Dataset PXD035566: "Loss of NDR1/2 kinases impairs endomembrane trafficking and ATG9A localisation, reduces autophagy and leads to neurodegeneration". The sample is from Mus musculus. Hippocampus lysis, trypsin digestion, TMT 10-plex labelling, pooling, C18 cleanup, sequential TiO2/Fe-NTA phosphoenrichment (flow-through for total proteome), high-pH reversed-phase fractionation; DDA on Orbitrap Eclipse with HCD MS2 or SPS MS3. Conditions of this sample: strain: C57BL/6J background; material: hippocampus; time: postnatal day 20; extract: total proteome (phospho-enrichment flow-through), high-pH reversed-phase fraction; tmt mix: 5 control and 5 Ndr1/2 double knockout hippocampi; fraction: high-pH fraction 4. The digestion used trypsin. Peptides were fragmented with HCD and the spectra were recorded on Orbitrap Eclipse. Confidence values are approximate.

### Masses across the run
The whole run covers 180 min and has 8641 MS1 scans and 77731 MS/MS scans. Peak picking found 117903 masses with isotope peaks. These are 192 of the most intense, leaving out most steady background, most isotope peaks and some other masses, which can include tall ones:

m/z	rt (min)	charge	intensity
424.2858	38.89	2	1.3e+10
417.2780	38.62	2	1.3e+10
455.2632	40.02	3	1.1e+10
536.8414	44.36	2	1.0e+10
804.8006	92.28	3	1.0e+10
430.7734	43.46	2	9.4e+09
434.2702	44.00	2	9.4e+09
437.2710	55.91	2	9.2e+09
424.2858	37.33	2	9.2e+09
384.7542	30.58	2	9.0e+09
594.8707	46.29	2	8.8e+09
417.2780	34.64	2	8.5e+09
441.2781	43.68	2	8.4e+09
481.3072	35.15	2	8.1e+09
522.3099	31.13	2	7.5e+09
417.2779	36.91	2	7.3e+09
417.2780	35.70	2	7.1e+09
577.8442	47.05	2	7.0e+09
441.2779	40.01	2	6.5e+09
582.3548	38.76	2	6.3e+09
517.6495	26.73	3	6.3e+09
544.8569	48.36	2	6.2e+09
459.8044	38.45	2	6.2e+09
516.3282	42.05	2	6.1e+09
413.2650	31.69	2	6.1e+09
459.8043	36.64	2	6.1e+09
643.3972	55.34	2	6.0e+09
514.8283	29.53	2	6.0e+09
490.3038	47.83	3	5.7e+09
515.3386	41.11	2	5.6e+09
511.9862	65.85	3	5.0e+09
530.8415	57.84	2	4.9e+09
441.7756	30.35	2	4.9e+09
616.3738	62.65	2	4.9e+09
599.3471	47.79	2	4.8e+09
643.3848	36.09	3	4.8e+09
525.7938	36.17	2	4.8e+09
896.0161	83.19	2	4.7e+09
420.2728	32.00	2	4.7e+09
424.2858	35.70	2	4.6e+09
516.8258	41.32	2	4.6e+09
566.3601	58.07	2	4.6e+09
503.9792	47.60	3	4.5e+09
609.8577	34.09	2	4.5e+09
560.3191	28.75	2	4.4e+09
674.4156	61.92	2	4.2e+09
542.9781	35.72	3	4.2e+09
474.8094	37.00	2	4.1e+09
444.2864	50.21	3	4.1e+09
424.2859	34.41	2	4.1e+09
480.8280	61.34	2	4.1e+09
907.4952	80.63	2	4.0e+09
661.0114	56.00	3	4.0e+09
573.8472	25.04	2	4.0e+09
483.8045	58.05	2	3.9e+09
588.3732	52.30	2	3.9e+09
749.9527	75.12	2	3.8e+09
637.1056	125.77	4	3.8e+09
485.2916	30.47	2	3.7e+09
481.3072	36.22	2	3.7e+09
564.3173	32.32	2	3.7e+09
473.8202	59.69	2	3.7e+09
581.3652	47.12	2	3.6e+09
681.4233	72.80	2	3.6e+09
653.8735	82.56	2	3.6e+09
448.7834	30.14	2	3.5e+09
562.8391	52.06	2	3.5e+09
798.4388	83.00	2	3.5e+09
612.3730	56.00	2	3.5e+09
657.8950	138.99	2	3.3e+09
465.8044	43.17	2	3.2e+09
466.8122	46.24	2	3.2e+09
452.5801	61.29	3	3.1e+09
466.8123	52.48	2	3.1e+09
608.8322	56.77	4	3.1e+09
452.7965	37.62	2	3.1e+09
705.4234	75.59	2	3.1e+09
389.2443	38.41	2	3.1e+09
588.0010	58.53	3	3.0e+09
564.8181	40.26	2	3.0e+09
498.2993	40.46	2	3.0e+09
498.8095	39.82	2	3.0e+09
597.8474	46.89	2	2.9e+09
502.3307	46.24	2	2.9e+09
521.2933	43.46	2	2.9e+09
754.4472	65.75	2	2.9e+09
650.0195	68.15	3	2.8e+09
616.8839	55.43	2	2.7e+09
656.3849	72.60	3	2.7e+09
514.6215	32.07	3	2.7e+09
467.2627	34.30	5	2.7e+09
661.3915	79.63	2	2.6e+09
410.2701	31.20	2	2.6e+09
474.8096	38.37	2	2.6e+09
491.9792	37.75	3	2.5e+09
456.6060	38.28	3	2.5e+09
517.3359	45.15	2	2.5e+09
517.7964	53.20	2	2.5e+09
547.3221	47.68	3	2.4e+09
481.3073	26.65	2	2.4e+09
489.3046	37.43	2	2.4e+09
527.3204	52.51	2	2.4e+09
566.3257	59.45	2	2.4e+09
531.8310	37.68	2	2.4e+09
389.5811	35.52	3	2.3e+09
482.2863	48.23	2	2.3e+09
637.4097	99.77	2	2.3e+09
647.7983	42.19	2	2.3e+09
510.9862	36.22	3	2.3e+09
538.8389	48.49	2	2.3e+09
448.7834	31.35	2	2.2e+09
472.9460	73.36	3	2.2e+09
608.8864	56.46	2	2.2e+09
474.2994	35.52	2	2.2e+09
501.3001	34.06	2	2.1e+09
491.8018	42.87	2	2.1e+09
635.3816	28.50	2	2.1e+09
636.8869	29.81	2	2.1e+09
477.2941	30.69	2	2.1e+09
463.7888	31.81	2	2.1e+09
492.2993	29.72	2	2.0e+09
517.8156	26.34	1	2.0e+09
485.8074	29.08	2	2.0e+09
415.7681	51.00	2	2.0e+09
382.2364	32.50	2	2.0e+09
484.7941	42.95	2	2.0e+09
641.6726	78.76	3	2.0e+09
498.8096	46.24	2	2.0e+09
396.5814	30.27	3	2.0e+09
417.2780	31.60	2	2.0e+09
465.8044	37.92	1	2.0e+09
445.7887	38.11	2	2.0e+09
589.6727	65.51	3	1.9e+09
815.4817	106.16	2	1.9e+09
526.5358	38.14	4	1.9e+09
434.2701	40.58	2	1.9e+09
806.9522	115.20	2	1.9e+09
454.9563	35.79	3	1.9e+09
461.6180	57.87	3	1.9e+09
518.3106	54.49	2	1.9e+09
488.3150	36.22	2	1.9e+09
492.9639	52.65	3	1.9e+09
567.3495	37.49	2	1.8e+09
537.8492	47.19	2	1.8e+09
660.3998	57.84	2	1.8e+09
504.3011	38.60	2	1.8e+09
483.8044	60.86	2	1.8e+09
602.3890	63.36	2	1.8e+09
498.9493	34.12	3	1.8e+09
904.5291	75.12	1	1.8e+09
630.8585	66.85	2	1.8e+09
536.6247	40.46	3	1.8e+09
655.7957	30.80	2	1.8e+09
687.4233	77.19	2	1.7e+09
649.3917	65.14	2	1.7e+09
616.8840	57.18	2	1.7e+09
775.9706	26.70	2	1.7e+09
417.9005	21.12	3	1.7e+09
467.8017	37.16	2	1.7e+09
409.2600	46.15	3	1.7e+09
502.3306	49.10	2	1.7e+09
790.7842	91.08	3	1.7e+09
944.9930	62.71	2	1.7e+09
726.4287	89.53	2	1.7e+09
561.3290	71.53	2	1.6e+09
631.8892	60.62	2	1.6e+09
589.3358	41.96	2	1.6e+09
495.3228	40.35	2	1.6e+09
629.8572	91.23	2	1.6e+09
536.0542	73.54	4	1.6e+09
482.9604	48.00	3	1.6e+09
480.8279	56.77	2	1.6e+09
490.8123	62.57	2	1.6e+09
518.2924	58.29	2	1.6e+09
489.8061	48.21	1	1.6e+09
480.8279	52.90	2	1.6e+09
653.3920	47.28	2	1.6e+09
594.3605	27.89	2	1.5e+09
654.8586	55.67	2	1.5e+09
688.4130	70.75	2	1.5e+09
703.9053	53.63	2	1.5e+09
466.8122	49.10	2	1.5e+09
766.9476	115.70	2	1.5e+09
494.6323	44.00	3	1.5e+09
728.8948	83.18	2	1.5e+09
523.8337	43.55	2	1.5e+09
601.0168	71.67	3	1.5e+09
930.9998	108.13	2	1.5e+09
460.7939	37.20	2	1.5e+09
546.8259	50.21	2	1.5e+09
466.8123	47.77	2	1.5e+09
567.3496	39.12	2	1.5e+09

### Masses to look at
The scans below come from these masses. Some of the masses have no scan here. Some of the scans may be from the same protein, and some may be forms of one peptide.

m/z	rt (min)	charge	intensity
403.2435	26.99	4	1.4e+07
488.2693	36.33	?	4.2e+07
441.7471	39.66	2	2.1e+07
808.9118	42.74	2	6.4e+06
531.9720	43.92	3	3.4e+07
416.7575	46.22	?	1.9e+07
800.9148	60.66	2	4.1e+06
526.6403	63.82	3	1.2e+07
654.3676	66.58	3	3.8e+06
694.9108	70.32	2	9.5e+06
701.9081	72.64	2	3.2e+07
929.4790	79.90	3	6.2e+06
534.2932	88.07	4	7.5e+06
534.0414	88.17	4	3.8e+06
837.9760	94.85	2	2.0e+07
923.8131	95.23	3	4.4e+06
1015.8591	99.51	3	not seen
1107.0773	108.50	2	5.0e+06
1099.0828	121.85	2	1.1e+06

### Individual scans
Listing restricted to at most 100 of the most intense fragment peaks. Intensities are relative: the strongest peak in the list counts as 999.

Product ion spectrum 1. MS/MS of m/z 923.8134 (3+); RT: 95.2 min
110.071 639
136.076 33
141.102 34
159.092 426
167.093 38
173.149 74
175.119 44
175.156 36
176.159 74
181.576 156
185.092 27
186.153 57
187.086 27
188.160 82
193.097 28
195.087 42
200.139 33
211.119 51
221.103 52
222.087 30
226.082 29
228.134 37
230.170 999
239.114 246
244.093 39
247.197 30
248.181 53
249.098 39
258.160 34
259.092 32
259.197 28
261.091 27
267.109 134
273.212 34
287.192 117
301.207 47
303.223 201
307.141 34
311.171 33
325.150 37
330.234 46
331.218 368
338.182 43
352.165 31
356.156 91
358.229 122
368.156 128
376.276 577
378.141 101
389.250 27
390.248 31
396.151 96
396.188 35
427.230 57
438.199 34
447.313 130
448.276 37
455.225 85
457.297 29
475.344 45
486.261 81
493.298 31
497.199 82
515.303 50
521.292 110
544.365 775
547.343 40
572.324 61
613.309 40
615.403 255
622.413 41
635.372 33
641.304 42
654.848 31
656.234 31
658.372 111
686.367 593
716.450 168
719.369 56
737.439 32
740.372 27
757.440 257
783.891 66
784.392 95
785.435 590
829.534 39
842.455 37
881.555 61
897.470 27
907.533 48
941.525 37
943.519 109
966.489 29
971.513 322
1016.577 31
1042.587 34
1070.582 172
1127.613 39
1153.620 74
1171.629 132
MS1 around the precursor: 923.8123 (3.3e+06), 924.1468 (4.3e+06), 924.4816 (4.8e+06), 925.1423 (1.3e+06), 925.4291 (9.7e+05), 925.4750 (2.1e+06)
Fragment matches: 376.276 is y1+ +K[TMT6plex]; 447.313 is y2+ +A; 544.365 is y3+ +P; 615.403 is y4+ +A; 716.450 is y5+ +T; 829.534 is y6+ +L; 331.218 is b1+ +[TMT6plex]-T; 515.303 is b3+ +PS; 572.324 is b4+ +G; 686.367 is b5+ +N; 785.435 is b6+ +V; 971.513 is b7+ +W; 1070.582 is b8+ +V; 1171.629 is b9+ +T; 654.848 is b10++ +H; 719.369 is b11++ +E; 783.891 is b12++ +E; 1153.620 is b9-H2O+; 303.223 is a1+; 658.372 is a5+; 757.440 is a6+; 943.519 is a7+; 1042.587 is a8+; 185.092 is internal PS; 200.139 is internal NL-CO; 211.119 is internal TH-CO; 221.103 is internal TH-H2O; 226.082 is internal EN-H2O; 228.134 is internal NL; 239.114 is internal TH; 244.093 is internal EN; 249.098 is internal HE-H2O; 259.092 is internal EE; 261.091 is internal EM; 267.109 is internal HE; 338.182 is internal VTH; 356.156 is internal PSGN; 368.156 is internal THE; 378.141 is internal HEE-H2O; 396.151 is internal HEE; 455.225 is internal PSGNV; 497.199 is internal THEE; 641.304 is internal PSGNVW; 110.071 is immonium H; 159.092 is immonium W; 230.170 is cleaved tag; 784.392 is b12++ M+1
Call: [TMT6plex]-TPSGNVWVTHEEMENLTAPAK[TMT6plex]
Conf.: 0.99
Protein: Liprin-alpha-2 (Ppfia2, Q8BSS9)

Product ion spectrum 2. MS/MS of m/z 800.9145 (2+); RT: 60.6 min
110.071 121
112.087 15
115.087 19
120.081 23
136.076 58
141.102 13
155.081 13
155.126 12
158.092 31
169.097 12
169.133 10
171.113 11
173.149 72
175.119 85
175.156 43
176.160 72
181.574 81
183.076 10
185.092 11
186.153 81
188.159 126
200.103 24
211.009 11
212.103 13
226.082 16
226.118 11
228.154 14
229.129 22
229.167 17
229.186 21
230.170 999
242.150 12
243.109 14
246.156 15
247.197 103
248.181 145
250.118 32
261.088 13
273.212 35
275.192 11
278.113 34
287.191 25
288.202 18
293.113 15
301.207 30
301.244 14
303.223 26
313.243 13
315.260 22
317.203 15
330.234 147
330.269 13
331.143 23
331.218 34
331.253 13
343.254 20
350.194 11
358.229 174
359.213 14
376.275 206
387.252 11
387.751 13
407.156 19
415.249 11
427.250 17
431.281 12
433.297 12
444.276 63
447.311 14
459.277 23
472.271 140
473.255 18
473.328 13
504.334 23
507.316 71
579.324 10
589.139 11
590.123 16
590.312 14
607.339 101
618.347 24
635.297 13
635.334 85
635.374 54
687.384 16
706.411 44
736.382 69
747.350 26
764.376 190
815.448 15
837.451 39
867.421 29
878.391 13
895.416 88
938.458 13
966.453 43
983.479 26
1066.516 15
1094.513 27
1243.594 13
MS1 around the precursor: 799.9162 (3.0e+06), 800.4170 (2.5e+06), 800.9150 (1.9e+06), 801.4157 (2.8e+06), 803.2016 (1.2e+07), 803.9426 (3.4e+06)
Fragment matches: 376.275 is y1+ +K[TMT6plex]; 507.316 is y2+ +M; 635.374 is y3+ +Q; 706.411 is y4+ +A; 837.451 is y5+ +M; 1243.594 is y8+ +NYE; 358.229 is b1+ +[TMT6plex]-Q; 472.271 is b2+ +N; 635.334 is b3+ +Y; 764.376 is b4+ +E; 895.416 is b5+ +M; 966.453 is b6+ +A; 1094.513 is b7+ +Q; 618.347 is y3-NH3+; 747.350 is b4-NH3+; 878.391 is b5-NH3+; 330.234 is a1+; 444.276 is a2+; 607.339 is a3+; 736.382 is a4+; 867.421 is a5+; 938.458 is a6+; 1066.516 is a7+; 331.143 is internal MAQ; 407.156 is internal NYE; 136.076 is immonium Y; 230.170 is cleaved tag
Call: [TMT6plex]-QNYEMAQMK[TMT6plex]
Conf.: 0.99
Protein: Liprin-alpha-2 (Ppfia2, Q8BSS9)

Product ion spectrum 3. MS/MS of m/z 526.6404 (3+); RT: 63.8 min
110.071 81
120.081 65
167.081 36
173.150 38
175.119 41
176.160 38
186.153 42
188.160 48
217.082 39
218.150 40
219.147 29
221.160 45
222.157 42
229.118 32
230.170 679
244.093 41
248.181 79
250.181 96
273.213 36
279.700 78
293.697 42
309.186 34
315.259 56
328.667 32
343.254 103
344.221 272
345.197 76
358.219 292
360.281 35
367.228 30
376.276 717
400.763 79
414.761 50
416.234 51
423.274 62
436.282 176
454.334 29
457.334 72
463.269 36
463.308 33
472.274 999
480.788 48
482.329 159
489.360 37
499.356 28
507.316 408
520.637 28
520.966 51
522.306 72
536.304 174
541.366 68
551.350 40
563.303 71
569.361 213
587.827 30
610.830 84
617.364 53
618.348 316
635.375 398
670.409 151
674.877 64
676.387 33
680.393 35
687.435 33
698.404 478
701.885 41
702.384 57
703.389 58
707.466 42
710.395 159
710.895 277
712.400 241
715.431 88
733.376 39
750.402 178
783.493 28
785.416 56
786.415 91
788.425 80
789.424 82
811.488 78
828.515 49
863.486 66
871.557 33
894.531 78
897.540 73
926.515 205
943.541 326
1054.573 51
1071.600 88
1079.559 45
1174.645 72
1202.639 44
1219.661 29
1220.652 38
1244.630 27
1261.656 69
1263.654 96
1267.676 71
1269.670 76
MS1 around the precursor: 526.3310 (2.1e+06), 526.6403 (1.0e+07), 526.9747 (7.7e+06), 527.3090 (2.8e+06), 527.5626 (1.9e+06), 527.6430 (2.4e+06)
Fragment matches: 376.276 is y1+ +K[TMT6plex]; 507.316 is y2+ +M; 635.375 is y3+ +Q; 750.402 is y4+ +D; 863.486 is y5+ +L; 1079.559 is y7+ +SE; 343.254 is b1+ +[TMT6plex]-L; 499.356 is b2+ +R; 250.181 is b2++; 293.697 is b3++ +S; 715.431 is b4+ +E; 358.219 is b4++; 828.515 is b5+ +L; 414.761 is b5++; 943.541 is b6+ +D; 472.274 is b6++; 1071.600 is b7+ +Q; 536.304 is b7++; 1202.639 is b8+ +M; 617.364 is y3-H2O+; 618.348 is y3-NH3+; 733.376 is y4-NH3+; 482.329 is b2-NH3+; 569.361 is b3-NH3+; 698.404 is b4-NH3+; 811.488 is b5-NH3+; 926.515 is b6-NH3+; 463.269 is b6-H2O++; 1054.573 is b7-NH3+; 315.259 is a1+; 687.435 is a4+; 1174.645 is a8+; 520.637 is precursor-H2O+++; 520.966 is precursor-NH3+++; 217.082 is internal SE; 229.118 is internal LD; 244.093 is internal DQ; 230.170 is cleaved tag
Call: [TMT6plex]-LRSELDQMK[TMT6plex]
Conf.: 0.99
Protein: Liprin-alpha-2 (Ppfia2, Q8BSS9)

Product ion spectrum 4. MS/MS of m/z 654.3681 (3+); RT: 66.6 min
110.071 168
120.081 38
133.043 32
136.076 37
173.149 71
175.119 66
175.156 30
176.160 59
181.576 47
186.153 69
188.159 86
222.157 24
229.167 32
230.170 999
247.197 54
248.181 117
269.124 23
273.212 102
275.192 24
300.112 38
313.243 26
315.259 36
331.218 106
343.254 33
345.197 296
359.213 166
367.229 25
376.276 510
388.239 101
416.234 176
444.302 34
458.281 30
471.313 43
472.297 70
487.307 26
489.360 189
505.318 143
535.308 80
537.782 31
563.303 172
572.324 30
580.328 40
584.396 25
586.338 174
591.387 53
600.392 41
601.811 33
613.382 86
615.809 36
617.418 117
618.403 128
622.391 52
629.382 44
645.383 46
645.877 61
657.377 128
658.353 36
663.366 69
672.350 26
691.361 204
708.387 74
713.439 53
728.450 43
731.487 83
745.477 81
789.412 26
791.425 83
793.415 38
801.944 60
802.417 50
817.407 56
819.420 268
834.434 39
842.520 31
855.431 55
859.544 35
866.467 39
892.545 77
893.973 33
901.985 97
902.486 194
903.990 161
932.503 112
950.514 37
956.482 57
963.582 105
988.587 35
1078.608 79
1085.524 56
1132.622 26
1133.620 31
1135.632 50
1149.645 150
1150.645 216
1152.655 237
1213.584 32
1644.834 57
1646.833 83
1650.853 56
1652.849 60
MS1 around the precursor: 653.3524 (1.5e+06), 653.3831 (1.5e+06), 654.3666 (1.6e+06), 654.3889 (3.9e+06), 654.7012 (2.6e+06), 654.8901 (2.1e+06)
Fragment matches: 376.276 is y1+ +K[TMT6plex]; 505.318 is y2+ +E; 618.403 is y3+ +L; 731.487 is y4+ +L; 859.544 is y5+ +Q; 988.587 is y6+ +E; 801.944 is y11++; 359.213 is b1+ +[TMT6plex]-E; 472.297 is b2+ +L; 586.338 is b3+ +N; 657.377 is b4+ +A; 817.407 is b5+ +C[Carbamidomethyl]; 615.809 is b8++ +REQ; 672.350 is b9++ +L; 793.415 is b11++ +LE; 487.307 is y2-H2O+; 600.392 is y3-H2O+; 842.520 is y5-NH3+; 956.482 is b6-NH3+; 1085.524 is b7-NH3+; 1213.584 is b8-NH3+; 331.218 is a1+; 444.302 is a2+; 629.382 is a4+; 789.412 is a5+; 133.043 is immonium C(cam); 230.170 is cleaved tag
Call: [TMT6plex]-ELNAC[Carbamidomethyl]REQLLEK[TMT6plex]
Conf.: 0.99
Protein: Liprin-alpha-2 (Ppfia2, Q8BSS9)

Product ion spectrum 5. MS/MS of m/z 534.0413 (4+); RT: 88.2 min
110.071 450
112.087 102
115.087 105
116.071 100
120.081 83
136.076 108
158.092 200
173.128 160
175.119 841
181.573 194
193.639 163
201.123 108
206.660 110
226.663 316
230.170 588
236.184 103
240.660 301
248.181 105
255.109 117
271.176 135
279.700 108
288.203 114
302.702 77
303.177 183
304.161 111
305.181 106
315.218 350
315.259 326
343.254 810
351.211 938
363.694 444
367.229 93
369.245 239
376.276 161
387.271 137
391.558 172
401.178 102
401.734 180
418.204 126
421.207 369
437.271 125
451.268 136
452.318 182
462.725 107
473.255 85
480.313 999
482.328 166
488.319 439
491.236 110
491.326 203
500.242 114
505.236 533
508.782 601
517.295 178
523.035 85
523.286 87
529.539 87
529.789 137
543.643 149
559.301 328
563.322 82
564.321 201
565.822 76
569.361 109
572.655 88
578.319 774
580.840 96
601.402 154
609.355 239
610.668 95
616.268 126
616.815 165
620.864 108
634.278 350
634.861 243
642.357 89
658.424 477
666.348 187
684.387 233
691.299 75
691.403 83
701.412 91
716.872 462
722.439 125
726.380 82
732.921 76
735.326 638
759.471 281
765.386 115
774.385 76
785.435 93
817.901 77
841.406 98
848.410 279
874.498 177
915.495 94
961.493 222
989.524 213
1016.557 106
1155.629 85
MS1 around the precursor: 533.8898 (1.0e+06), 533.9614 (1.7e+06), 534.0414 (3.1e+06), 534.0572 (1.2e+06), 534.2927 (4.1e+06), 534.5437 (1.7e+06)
Fragment matches: 175.119 is y1+ +R; 304.161 is y2+ +E; 418.204 is y3+ +N; 505.236 is y4+ +S; 634.278 is y5+ +E; 735.326 is y6+ +T; 848.410 is y7+ +L; 961.493 is y8+ +L; 559.301 is y9++ +R; 616.815 is y10++ +D; 666.348 is y11++ +V; 716.872 is y12++ +T; 774.385 is y13++ +D; 817.901 is y14++ +S; 193.639 is b1++ +[TMT6plex]-R; 701.412 is b4+ +LSD; 351.211 is b4++; 401.734 is b5++ +T; 451.268 is b6++ +V; 1016.557 is b7+ +D; 508.782 is b7++; 391.558 is b8+++ +R; 543.643 is b12+++; 572.655 is b13+++ +S; 915.495 is b14++ +N; 610.668 is b14+++; 158.092 is y1-NH3+; 401.178 is y3-NH3+; 616.268 is y5-H2O+; 765.386 is y13-H2O++; 482.328 is b2-NH3+; 569.361 is b3-NH3+; 684.387 is b4-NH3+; 785.435 is b5-NH3+; 1155.629 is b8-NH3+; 578.319 is b8-NH3++; 634.861 is b9-NH3++; 691.403 is b10-NH3++; 529.539 is precursor-H2O++++; 529.789 is precursor-NH3++++; 173.128 is internal LS-CO; 201.123 is internal LS; 112.087 is immonium R-NH3; 230.170 is cleaved tag
Call: [TMT6plex]-RLSDTVDRLLTESNER
Conf.: 0.99
Protein: Liprin-alpha-2 (Ppfia2, Q8BSS9)

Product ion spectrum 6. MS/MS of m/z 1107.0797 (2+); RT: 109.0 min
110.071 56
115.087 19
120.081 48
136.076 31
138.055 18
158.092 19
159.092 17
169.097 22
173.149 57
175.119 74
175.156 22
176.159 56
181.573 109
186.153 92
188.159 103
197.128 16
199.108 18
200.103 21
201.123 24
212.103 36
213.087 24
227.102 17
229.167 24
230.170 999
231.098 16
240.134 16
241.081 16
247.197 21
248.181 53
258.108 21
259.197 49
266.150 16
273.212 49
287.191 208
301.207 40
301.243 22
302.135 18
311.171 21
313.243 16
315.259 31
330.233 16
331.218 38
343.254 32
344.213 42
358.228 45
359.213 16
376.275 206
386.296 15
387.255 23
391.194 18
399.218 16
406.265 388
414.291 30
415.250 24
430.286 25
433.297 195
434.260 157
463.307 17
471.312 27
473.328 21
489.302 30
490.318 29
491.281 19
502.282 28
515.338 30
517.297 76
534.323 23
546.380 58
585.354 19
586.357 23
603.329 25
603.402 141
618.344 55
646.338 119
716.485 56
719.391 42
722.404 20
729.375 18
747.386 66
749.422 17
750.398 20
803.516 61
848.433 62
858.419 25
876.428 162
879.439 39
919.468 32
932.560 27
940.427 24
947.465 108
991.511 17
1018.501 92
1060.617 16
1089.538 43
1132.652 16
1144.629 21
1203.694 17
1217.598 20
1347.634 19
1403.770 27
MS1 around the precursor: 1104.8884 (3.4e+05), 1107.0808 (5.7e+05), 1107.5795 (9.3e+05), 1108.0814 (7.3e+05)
Fragment matches: 376.275 is y1+ +K[TMT6plex]; 433.297 is y2+ +G; 546.380 is y3+ +L; 603.402 is y4+ +G; 716.485 is y5+ +L; 803.516 is y6+ +S; 932.560 is y7+ +E; 1060.617 is y8+ +Q; 287.191 is b1+ +[TMT6plex]-G; 434.260 is b2+ +F; 940.427 is b6+; 517.297 is b3-CH4SO+; 646.338 is b4-CH4SO+; 747.386 is b5-CH4SO+; 876.428 is b6-CH4SO+; 947.465 is b7-CH4SO+; 1018.501 is b8-CH4SO+; 1089.538 is b9-CH4SO+; 1217.598 is b10-CH4SO+; 259.197 is a1+; 406.265 is a2+; 302.135 is internal TEA; 120.081 is immonium F; 230.170 is cleaved tag
Call: [TMT6plex]-GFM[Oxidation]ETEAAAQESLGLGK[TMT6plex]
Conf.: 0.99
Protein: Liprin-alpha-2 (Ppfia2, Q8BSS9)

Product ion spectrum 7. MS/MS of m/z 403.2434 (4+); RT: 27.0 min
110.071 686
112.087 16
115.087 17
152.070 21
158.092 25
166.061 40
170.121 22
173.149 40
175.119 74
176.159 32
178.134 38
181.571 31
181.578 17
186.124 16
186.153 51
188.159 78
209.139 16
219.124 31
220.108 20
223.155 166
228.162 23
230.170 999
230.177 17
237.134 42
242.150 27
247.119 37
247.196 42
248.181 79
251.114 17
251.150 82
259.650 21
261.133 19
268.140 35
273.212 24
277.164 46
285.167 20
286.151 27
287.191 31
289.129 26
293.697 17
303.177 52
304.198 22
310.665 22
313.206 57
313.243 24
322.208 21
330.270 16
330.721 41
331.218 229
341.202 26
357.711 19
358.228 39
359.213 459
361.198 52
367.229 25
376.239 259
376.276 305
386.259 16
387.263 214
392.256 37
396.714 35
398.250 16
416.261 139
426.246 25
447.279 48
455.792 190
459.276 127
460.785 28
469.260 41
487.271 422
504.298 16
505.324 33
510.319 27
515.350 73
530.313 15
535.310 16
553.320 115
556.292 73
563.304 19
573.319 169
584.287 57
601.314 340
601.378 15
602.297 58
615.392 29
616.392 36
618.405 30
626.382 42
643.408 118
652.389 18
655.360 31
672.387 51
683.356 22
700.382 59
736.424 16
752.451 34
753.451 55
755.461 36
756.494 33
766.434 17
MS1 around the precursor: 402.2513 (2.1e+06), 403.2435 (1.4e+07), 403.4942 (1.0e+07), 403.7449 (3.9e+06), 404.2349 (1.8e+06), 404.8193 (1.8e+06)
Fragment matches: 376.276 is y1+ +K[TMT6plex]; 330.721 is y3++ +QR; 387.263 is y4++ +I; 455.792 is y5++ +H; 304.198 is y5+++; 505.324 is y6++ +V; 626.382 is y8++ +QN; 359.213 is b1+ +[TMT6plex]-E; 487.271 is b2+ +Q; 601.314 is b3+ +N; 700.382 is b4+ +V; 515.350 is y2-NH3+; 643.408 is y3-NH3+; 322.208 is y3-NH3++; 756.494 is y4-NH3+; 447.279 is y5-NH3++; 469.260 is b2-H2O+; 584.287 is b3-NH3+; 683.356 is b4-NH3+; 331.218 is a1+; 459.276 is a2+; 573.319 is a3+; 672.387 is a4+; 209.139 is internal VH-CO; 223.155 is internal HI-CO; 237.134 is internal VH; 242.150 is internal IQ; 251.150 is internal HI; 285.167 is internal QR; 398.250 is internal IQR; 535.310 is internal HIQR; 110.071 is immonium H; 112.087 is immonium R-NH3; 230.170 is cleaved tag
Call: [TMT6plex]-EQNVHIQRK[TMT6plex]
Conf.: 0.99
Protein: Liprin-alpha-2 (Ppfia2, Q8BSS9)

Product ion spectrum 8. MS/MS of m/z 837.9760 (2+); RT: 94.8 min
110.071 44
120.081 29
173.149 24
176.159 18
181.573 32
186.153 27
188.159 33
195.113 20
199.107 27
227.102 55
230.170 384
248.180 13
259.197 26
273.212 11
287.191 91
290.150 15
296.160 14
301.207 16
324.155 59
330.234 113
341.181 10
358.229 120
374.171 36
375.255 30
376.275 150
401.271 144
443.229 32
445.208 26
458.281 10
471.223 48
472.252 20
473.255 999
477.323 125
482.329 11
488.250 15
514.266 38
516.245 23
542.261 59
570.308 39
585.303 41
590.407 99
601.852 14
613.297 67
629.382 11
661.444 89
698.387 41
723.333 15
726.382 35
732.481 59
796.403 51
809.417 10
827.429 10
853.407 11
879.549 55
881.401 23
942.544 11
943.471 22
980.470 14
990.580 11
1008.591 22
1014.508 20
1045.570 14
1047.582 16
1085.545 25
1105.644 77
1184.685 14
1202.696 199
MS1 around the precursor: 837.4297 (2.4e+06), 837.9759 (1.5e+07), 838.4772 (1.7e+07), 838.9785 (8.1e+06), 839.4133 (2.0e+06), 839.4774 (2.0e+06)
Fragment matches: 376.275 is y1+ +K[TMT6plex]; 477.323 is y2+ +T; 590.407 is y3+ +L; 661.444 is y4+ +A; 732.481 is y5+ +A; 879.549 is y6+ +F; 1008.591 is y7+ +E; 1105.644 is y8+ +P; 1202.696 is y9+ +P; 601.852 is y9++; 287.191 is b1+ +[TMT6plex]-G; 358.229 is b2+ +A; 473.255 is b3+ +D; 570.308 is b4+ +P; 796.403 is b6+ +PE; 943.471 is b7+ +F; 1014.508 is b8+ +A; 1085.545 is b9+ +A; 990.580 is y7-H2O+; 1184.685 is y9-H2O+; 259.197 is a1+; 330.234 is a2+; 195.113 is internal PP; 199.107 is internal PE-CO; 227.102 is internal PE; 290.150 is internal FAA; 324.155 is internal PPE; 374.171 is internal PEF; 445.208 is internal PEFA; 471.223 is internal PPEF; 516.245 is internal PEFAA; 542.261 is internal PPEFA; 613.297 is internal PPEFAA; 120.081 is immonium F; 230.170 is cleaved tag
Call: [TMT6plex]-GADPPEFAALTK[TMT6plex]
Conf.: 0.99
Protein: Liprin-alpha-2 (Ppfia2, Q8BSS9)

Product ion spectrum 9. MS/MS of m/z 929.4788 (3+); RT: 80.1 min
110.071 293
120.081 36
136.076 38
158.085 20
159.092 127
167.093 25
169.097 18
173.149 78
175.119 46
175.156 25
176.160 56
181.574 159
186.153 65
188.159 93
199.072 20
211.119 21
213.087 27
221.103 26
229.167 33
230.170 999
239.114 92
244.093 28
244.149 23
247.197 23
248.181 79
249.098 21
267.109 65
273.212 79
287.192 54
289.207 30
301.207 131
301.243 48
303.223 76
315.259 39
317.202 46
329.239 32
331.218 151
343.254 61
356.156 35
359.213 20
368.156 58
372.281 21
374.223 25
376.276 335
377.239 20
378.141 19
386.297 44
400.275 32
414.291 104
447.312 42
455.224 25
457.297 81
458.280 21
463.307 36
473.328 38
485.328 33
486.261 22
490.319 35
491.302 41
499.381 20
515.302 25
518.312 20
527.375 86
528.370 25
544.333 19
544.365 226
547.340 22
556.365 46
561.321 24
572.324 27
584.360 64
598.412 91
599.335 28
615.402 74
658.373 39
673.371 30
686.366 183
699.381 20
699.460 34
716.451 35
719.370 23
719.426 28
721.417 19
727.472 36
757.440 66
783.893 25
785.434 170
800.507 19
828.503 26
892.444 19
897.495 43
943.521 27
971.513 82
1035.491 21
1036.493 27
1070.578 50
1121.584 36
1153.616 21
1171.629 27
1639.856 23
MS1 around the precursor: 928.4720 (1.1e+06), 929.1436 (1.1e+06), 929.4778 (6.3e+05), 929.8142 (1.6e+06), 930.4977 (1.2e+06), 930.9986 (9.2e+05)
Fragment matches: 376.276 is y1+ +K[TMT6plex]; 447.312 is y2+ +A; 544.365 is y3+ +P; 615.402 is y4+ +A; 716.451 is y5+ +T; 331.218 is b1+ +[TMT6plex]-T; 515.302 is b3+ +PS; 572.324 is b4+ +G; 686.366 is b5+ +N; 785.434 is b6+ +V; 971.513 is b7+ +W; 1070.578 is b8+ +V; 1171.629 is b9+ +T; 719.370 is b11++ +HE; 783.893 is b12++ +E; 1035.491 is b16++; 1153.616 is b9-H2O+; 303.223 is a1+; 400.275 is a2+; 544.333 is a4+; 658.373 is a5+; 757.440 is a6+; 943.521 is a7+; 356.156 is internal PSGN; 368.156 is internal THE; 455.224 is internal PSGNV; 110.071 is immonium H; 159.092 is immonium W; 230.170 is cleaved tag
Call: [TMT6plex]-TPSGNVWVTHEEM[Oxidation]ENLTAPAK[TMT6plex] picked at isotope +1
Conf.: 0.99
Protein: Liprin-alpha-2 (Ppfia2, Q8BSS9)

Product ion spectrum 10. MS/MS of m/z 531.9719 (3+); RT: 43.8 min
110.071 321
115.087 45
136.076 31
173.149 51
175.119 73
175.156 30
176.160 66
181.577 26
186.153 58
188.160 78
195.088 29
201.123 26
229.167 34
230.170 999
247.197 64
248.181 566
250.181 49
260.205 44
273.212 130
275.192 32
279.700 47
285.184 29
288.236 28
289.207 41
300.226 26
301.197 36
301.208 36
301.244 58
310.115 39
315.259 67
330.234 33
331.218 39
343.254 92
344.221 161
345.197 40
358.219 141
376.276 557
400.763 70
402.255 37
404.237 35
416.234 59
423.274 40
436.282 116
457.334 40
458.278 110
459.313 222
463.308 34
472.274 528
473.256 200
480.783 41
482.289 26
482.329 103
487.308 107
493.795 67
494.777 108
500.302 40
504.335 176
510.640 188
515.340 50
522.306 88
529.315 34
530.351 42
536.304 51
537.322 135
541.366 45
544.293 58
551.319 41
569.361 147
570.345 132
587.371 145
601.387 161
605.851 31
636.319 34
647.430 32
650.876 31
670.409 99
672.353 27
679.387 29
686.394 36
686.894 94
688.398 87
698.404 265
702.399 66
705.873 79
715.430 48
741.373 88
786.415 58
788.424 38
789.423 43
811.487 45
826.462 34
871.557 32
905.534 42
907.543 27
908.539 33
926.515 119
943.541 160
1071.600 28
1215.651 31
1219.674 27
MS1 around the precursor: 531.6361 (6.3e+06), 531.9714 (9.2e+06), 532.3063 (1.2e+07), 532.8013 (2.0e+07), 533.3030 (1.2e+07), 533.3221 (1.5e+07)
Compared with scan 3, this peptide measures about 15.99 Da heavier. The peaks in common include that scan's b2++, b4+, b4++, b6+, b6++, b7+, b7++ and y1+.
Fragment matches: 376.276 is y1+ +K[TMT6plex]; 343.254 is b1+ +[TMT6plex]-L; 250.181 is b2++ +R; 715.430 is b4+ +SE; 358.219 is b4++; 943.541 is b6+ +LD; 472.274 is b6++; 1071.600 is b7+ +Q; 536.304 is b7++; 459.313 is y2-CH4SO+; 587.371 is y3-CH4SO+; 702.399 is y4-CH4SO+; 482.329 is b2-NH3+; 569.361 is b3-NH3+; 285.184 is b3-NH3++; 698.404 is b4-NH3+; 811.487 is b5-NH3+; 926.515 is b6-NH3+; 315.259 is a1+; 510.640 is precursor-CH4SO+++; 230.170 is cleaved tag
Call: [TMT6plex]-LRSELDQM[Oxidation]K[TMT6plex]
Conf.: 0.99
Protein: Liprin-alpha-2 (Ppfia2, Q8BSS9)

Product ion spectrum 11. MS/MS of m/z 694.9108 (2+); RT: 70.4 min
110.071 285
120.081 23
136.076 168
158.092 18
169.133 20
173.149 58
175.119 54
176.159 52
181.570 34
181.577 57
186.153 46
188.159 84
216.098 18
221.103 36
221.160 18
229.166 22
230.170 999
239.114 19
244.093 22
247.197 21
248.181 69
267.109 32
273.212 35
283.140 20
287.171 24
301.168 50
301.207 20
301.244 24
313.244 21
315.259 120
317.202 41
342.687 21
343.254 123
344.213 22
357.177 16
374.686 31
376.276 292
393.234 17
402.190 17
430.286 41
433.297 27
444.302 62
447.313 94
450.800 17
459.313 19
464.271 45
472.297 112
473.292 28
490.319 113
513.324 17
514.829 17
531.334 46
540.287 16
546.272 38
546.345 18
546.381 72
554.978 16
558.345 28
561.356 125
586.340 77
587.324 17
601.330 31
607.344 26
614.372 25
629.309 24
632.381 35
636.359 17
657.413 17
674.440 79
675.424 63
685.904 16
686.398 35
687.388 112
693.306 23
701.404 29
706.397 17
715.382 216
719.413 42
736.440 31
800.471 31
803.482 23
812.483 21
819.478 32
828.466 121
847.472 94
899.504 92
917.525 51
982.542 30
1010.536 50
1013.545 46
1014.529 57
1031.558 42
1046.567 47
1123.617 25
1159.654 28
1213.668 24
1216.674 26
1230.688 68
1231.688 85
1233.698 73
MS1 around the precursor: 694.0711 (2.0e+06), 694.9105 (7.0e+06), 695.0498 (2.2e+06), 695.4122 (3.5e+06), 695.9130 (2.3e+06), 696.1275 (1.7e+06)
Fragment matches: 376.276 is y1+ +K[TMT6plex]; 490.319 is y2+ +N; 561.356 is y3+ +A; 674.440 is y4+ +L; 803.482 is y5+ +E; 917.525 is y6+ +N; 1046.567 is y7+ +E; 343.254 is b1+ +[TMT6plex]-L; 472.297 is b2+ +E; 586.340 is b3+ +N; 715.382 is b4+ +E; 828.466 is b5+ +L; 899.504 is b6+ +A; 1013.545 is b7+ +N; 473.292 is y2-NH3+; 657.413 is y4-NH3+; 315.259 is a1+; 444.302 is a2+; 558.345 is a3+; 687.388 is a4+; 800.471 is a5+; 685.904 is precursor-H2O++; 686.398 is precursor-NH3++; 357.177 is internal NEL; 230.170 is cleaved tag
Call: [TMT6plex]-LENELANK[TMT6plex]
Conf.: 0.60
Competing matches: [TMT6plex]-LENEIANK[TMT6plex] 0.35
I/L variants: identical fragment masses.
Protein: Liprin-alpha-2 (Ppfia2, Q8BSS9)

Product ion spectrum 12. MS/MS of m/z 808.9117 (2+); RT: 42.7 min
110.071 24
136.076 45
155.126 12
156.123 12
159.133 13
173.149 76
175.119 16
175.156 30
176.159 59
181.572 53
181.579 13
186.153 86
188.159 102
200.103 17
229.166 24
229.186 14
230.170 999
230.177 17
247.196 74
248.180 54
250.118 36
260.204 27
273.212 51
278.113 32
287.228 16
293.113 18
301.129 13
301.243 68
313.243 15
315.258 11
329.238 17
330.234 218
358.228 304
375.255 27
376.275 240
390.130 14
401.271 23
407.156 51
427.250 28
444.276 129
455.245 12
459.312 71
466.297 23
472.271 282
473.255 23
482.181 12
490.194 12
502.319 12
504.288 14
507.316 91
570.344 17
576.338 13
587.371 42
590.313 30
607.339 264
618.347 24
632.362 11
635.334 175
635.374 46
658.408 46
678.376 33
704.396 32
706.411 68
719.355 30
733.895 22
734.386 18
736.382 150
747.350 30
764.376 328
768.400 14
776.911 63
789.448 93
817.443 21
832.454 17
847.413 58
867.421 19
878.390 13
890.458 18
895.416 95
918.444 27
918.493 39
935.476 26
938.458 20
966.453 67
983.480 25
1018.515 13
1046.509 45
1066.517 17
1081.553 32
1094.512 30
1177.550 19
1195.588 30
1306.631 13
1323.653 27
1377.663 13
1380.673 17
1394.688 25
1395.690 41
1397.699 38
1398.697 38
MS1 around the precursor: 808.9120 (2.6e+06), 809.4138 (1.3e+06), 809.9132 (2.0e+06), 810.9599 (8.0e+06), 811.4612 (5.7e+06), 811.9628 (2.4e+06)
Relative to scan 2, this peptide measures about 15.99 Da heavier. Recurring here: scan 2's b1+, b2+, b3+, b4+, y1+, y2+, y3+ and y4+.
Fragment matches: 376.275 is y1+ +K[TMT6plex]; 507.316 is y2+ +M; 635.374 is y3+ +Q; 706.411 is y4+ +A; 358.228 is b1+ +[TMT6plex]-Q; 472.271 is b2+ +N; 635.334 is b3+ +Y; 764.376 is b4+ +E; 618.347 is y3-NH3+; 789.448 is y5-CH4SO+; 918.493 is y6-CH4SO+; 1081.553 is y7-CH4SO+; 455.245 is b2-NH3+; 747.350 is b4-NH3+; 847.413 is b5-CH4SO+; 918.444 is b6-CH4SO+; 1046.509 is b7-CH4SO+; 1177.550 is b8-CH4SO+; 330.234 is a1+; 444.276 is a2+; 607.339 is a3+; 736.382 is a4+; 776.911 is precursor-CH4SO++; 407.156 is internal NYE; 136.076 is immonium Y; 230.170 is cleaved tag
Call: [TMT6plex]-QNYEM[Oxidation]AQMK[TMT6plex]
Conf.: 0.90
Competing matches: [TMT6plex]-QNYEMAQM[Oxidation]K[TMT6plex] 0.10
Same sequence; the site is what is uncertain.
Protein: Liprin-alpha-2 (Ppfia2, Q8BSS9)

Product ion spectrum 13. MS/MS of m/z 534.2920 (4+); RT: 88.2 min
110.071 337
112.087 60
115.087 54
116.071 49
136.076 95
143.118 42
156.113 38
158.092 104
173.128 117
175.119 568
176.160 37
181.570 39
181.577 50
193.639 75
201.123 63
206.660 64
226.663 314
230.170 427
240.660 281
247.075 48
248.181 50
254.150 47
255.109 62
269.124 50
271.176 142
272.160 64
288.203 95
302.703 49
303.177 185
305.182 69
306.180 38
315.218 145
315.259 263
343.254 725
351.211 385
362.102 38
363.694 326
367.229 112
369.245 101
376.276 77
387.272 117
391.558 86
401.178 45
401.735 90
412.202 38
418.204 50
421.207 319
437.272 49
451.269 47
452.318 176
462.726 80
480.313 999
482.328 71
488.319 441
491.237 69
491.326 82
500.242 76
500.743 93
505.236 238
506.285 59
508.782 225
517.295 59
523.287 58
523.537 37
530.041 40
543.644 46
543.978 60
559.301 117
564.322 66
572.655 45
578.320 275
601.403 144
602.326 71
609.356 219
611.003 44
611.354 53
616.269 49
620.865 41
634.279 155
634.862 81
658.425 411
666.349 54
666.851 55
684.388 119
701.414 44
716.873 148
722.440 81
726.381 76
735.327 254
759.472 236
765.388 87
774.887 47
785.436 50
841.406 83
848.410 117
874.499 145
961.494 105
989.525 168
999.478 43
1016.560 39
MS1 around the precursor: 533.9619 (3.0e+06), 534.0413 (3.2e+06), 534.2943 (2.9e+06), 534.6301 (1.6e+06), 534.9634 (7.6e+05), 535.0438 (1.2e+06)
Fragment matches: 175.119 is y1+ +R; 418.204 is y3+ +NE; 505.236 is y4+ +S; 634.279 is y5+ +E; 735.327 is y6+ +T; 848.410 is y7+ +L; 961.494 is y8+ +L; 559.301 is y9++ +R; 666.349 is y11++ +VD; 716.873 is y12++ +T; 193.639 is b1++ +[TMT6plex]-R; 701.414 is b4+ +LSD; 351.211 is b4++; 401.735 is b5++ +T; 451.269 is b6++ +V; 1016.560 is b7+ +D; 508.782 is b7++; 391.558 is b8+++ +R; 543.644 is b12+++; 572.655 is b13+++ +S; 158.092 is y1-NH3+; 401.178 is y3-NH3+; 616.269 is y5-H2O+; 765.388 is y13-H2O++; 482.328 is b2-NH3+; 684.388 is b4-NH3+; 785.436 is b5-NH3+; 578.320 is b8-NH3++; 634.862 is b9-NH3++; 112.087 is immonium R-NH3; 230.170 is cleaved tag; 543.978 is b12+++ M+1; 666.851 is y11++ M+1
Call: [TMT6plex]-RLSDTVDRLLTESNER picked at isotope +1
Conf.: 0.99
Protein: Liprin-alpha-2 (Ppfia2, Q8BSS9)

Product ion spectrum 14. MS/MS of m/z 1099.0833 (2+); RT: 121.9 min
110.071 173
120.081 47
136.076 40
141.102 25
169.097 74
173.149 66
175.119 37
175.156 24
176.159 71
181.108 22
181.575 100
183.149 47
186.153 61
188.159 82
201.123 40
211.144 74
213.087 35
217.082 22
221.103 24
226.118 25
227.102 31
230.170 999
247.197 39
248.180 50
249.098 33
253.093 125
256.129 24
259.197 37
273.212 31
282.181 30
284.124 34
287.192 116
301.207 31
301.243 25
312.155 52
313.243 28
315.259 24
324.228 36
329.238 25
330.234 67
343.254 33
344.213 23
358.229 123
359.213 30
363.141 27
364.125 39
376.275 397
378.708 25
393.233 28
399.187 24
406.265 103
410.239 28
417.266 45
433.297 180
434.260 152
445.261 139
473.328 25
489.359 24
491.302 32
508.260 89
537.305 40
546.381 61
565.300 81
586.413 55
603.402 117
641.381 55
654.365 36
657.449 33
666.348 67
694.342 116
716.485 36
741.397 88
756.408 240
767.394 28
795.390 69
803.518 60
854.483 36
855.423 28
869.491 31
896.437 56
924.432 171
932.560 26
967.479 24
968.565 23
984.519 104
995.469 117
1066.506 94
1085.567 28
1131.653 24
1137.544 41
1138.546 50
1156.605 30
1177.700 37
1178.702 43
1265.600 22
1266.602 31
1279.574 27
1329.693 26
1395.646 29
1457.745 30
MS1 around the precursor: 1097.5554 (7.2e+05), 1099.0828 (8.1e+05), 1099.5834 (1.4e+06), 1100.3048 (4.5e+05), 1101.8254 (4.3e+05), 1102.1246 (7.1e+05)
Against scan 6, this peptide measures about 15.99 Da lighter. Shared peaks include that scan's b2+, y1+, y2+, y3+, y4+, y5+, y6+ and y7+. Shifted by that mass: that scan's b6+ to 924.432.
Fragment matches: 376.275 is y1+ +K[TMT6plex]; 433.297 is y2+ +G; 546.381 is y3+ +L; 603.402 is y4+ +G; 716.485 is y5+ +L; 803.518 is y6+ +S; 932.560 is y7+ +E; 1131.653 is y9+ +AQ; 287.192 is b1+ +[TMT6plex]-G; 434.260 is b2+ +F; 565.300 is b3+ +M; 694.342 is b4+ +E; 795.390 is b5+ +T; 924.432 is b6+ +E; 995.469 is b7+ +A; 1066.506 is b8+ +A; 1137.544 is b9+ +A; 1265.600 is b10+ +Q; 259.197 is a1+; 406.265 is a2+; 537.305 is a3+; 666.348 is a4+; 767.394 is a5+; 896.437 is a6+; 967.479 is a7+; 120.081 is immonium F; 230.170 is cleaved tag; 1138.546 is b9+ M+1; 1266.602 is b10+ M+1
Call: [TMT6plex]-GFMETEAAAQESLGLGK[TMT6plex]
Conf.: 0.99
Protein: Liprin-alpha-2 (Ppfia2, Q8BSS9)
Further peaks fit a co-eluting peptide: [TMT6plex]-QSPVDIDTATAQHDPALQPLLISYDK[TMT6plex], 3+, precursor 1098.93. Ions: 445.261 is b2+; 491.302 is y2+; 641.381 is b4+; 654.365 is y3+; 741.397 is y4+; 756.408 is b5+; 854.483 is y5+; 869.491 is b6+; 984.519 is b7+; 1085.567 is b8+; 1156.605 is b9+; 1177.700 is y8+

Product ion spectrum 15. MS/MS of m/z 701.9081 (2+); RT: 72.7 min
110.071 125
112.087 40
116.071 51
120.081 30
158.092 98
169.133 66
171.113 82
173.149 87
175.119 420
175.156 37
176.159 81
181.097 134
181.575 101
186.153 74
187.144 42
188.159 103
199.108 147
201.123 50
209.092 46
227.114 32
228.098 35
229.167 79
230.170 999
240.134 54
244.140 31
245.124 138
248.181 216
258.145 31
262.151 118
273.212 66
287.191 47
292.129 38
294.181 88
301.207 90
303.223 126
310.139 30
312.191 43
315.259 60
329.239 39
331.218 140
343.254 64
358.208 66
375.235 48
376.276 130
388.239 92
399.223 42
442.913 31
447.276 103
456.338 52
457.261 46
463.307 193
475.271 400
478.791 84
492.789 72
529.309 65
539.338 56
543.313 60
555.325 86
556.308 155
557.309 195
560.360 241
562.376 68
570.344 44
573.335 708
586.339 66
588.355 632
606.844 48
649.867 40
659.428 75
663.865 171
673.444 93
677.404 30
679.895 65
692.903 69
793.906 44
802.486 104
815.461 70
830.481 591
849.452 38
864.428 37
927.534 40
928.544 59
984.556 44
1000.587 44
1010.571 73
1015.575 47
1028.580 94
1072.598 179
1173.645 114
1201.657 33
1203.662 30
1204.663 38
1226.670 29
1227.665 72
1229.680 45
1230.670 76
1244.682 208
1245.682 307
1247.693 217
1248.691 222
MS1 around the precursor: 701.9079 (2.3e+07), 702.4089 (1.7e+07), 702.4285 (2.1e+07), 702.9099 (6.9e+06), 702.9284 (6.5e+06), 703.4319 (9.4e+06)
Fragment matches: 175.119 is y1+ +R; 262.151 is y2+ +S; 375.235 is y3+ +I; 573.335 is y5+ +PT; 815.461 is y7+ +IE; 928.544 is y8+ +L; 1015.575 is y9+ +S; 1072.598 is y10+ +G; 331.218 is b1+ +[TMT6plex]-T; 388.239 is b2+ +G; 475.271 is b3+ +S; 588.355 is b4+ +L; 830.481 is b6+ +IE; 927.534 is b7+ +P; 1028.580 is b8+ +T; 158.092 is y1-NH3+; 244.140 is y2-H2O+; 245.124 is y2-NH3+; 358.208 is y3-NH3+; 555.325 is y5-H2O+; 556.308 is y5-NH3+; 457.261 is b3-H2O+; 570.344 is b4-H2O+; 1010.571 is b8-H2O+; 303.223 is a1+; 447.276 is a3+; 560.360 is a4+; 802.486 is a6+; 1000.587 is a8+; 692.903 is precursor-H2O++; 171.113 is internal PT-CO; 181.097 is internal PT-H2O; 199.108 is internal PT; 201.123 is internal SL; 240.134 is internal GSL-H2O; 258.145 is internal GSL; 294.181 is internal PTI-H2O; 312.191 is internal PTI; 399.223 is internal PTIS; 112.087 is immonium R-NH3; 230.170 is cleaved tag
Call: [TMT6plex]-TGSLIEPTISR
Conf.: 0.99
Protein: Liprin-alpha-2 (Ppfia2, Q8BSS9)

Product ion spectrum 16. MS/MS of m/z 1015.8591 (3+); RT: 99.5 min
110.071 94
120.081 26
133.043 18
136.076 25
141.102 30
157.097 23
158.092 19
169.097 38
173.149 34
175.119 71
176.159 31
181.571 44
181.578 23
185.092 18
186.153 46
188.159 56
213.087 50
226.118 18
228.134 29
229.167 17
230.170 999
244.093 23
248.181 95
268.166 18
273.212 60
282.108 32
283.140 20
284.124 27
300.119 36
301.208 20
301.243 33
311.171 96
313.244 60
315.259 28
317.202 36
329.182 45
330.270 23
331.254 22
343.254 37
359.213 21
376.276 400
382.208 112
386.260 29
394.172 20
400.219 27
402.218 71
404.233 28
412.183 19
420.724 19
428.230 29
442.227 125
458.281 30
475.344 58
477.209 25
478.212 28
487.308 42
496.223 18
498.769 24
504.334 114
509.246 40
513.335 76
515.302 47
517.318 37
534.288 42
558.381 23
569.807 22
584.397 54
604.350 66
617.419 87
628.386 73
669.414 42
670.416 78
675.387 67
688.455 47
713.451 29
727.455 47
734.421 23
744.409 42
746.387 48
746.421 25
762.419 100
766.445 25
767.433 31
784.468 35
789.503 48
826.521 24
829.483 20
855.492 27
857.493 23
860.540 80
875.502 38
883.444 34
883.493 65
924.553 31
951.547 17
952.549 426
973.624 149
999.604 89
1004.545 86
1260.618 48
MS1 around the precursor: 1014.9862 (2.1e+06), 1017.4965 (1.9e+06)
Fragment matches: 376.276 is y1+ +K[TMT6plex]; 513.335 is y2+ +H; 713.451 is y4+ +SL; 317.202 is b1+ +[TMT6plex]-S; 404.233 is b2+ +S; 517.318 is b3+ +L; 604.350 is b4+ +S; 675.387 is b5+ +A; 762.419 is b6+ +S; 875.502 is b7+ +L; 1004.545 is b8+ +E; 744.409 is b6-H2O+; 857.493 is b7-H2O+; 734.421 is a6+; 110.071 is immonium H; 230.170 is cleaved tag
Call: [TMT6plex]-SSLSASLEPDSLGLGSANSSQDSLHK[TMT6plex]
Conf.: 0.90
Protein: Liprin-alpha-2 (Ppfia2, Q8BSS9)
Further peaks fit a co-eluting peptide: [TMT6plex]-GDILVVATGQPEM[Oxidation]VK[TMT6plex], 2+, precursor 1016.08. Ions: 402.218 is b2+; 475.344 is y2+; 515.302 is b3+; 628.386 is b4+; 727.455 is b5+; 826.521 is b6+

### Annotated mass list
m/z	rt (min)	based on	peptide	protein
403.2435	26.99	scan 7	[TMT6plex]-EQNVHIQRK[TMT6plex]	Ppfia2
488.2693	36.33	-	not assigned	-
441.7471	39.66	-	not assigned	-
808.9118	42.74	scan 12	[TMT6plex]-QNYEM[Oxidation]AQMK[TMT6plex] (site uncertain)	Ppfia2
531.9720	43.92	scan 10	[TMT6plex]-LRSELDQM[Oxidation]K[TMT6plex]	Ppfia2
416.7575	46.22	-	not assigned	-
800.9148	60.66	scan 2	[TMT6plex]-QNYEMAQMK[TMT6plex]	Ppfia2
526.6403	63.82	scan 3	[TMT6plex]-LRSELDQMK[TMT6plex]	Ppfia2
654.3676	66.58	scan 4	[TMT6plex]-ELNAC[Carbamidomethyl]REQLLEK[TMT6plex]	Ppfia2
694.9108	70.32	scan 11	[TMT6plex]-LENELANK[TMT6plex] (I or L uncertain)	Ppfia2
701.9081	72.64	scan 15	[TMT6plex]-TGSLIEPTISR	Ppfia2
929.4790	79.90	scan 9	[TMT6plex]-TPSGNVWVTHEEM[Oxidation]ENLTAPAK[TMT6plex] picked at isotope +1	Ppfia2
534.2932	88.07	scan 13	[TMT6plex]-RLSDTVDRLLTESNER picked at isotope +1	Ppfia2
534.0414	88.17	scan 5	[TMT6plex]-RLSDTVDRLLTESNER	Ppfia2
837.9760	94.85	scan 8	[TMT6plex]-GADPPEFAALTK[TMT6plex]	Ppfia2
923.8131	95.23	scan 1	[TMT6plex]-TPSGNVWVTHEEMENLTAPAK[TMT6plex]	Ppfia2
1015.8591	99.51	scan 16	[TMT6plex]-SSLSASLEPDSLGLGSANSSQDSLHK[TMT6plex]	Ppfia2
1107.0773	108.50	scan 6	[TMT6plex]-GFM[Oxidation]ETEAAAQESLGLGK[TMT6plex]	Ppfia2
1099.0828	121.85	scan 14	[TMT6plex]-GFMETEAAAQESLGLGK[TMT6plex]	Ppfia2

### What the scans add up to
- Scans 1, 2, 3, 4, 5, 6, 7, 8, 9, 10, 11, 12, 13, 14, 15 and 16: 11 peptides of Liprin-alpha-2 (Ppfia2, Q8BSS9). These scans cover residues 97-120, 221-229, 280-288, 364-371, 464-479, 525-533, 536-546, 798-823, 851-867 and 975-995 of its 1257 residues.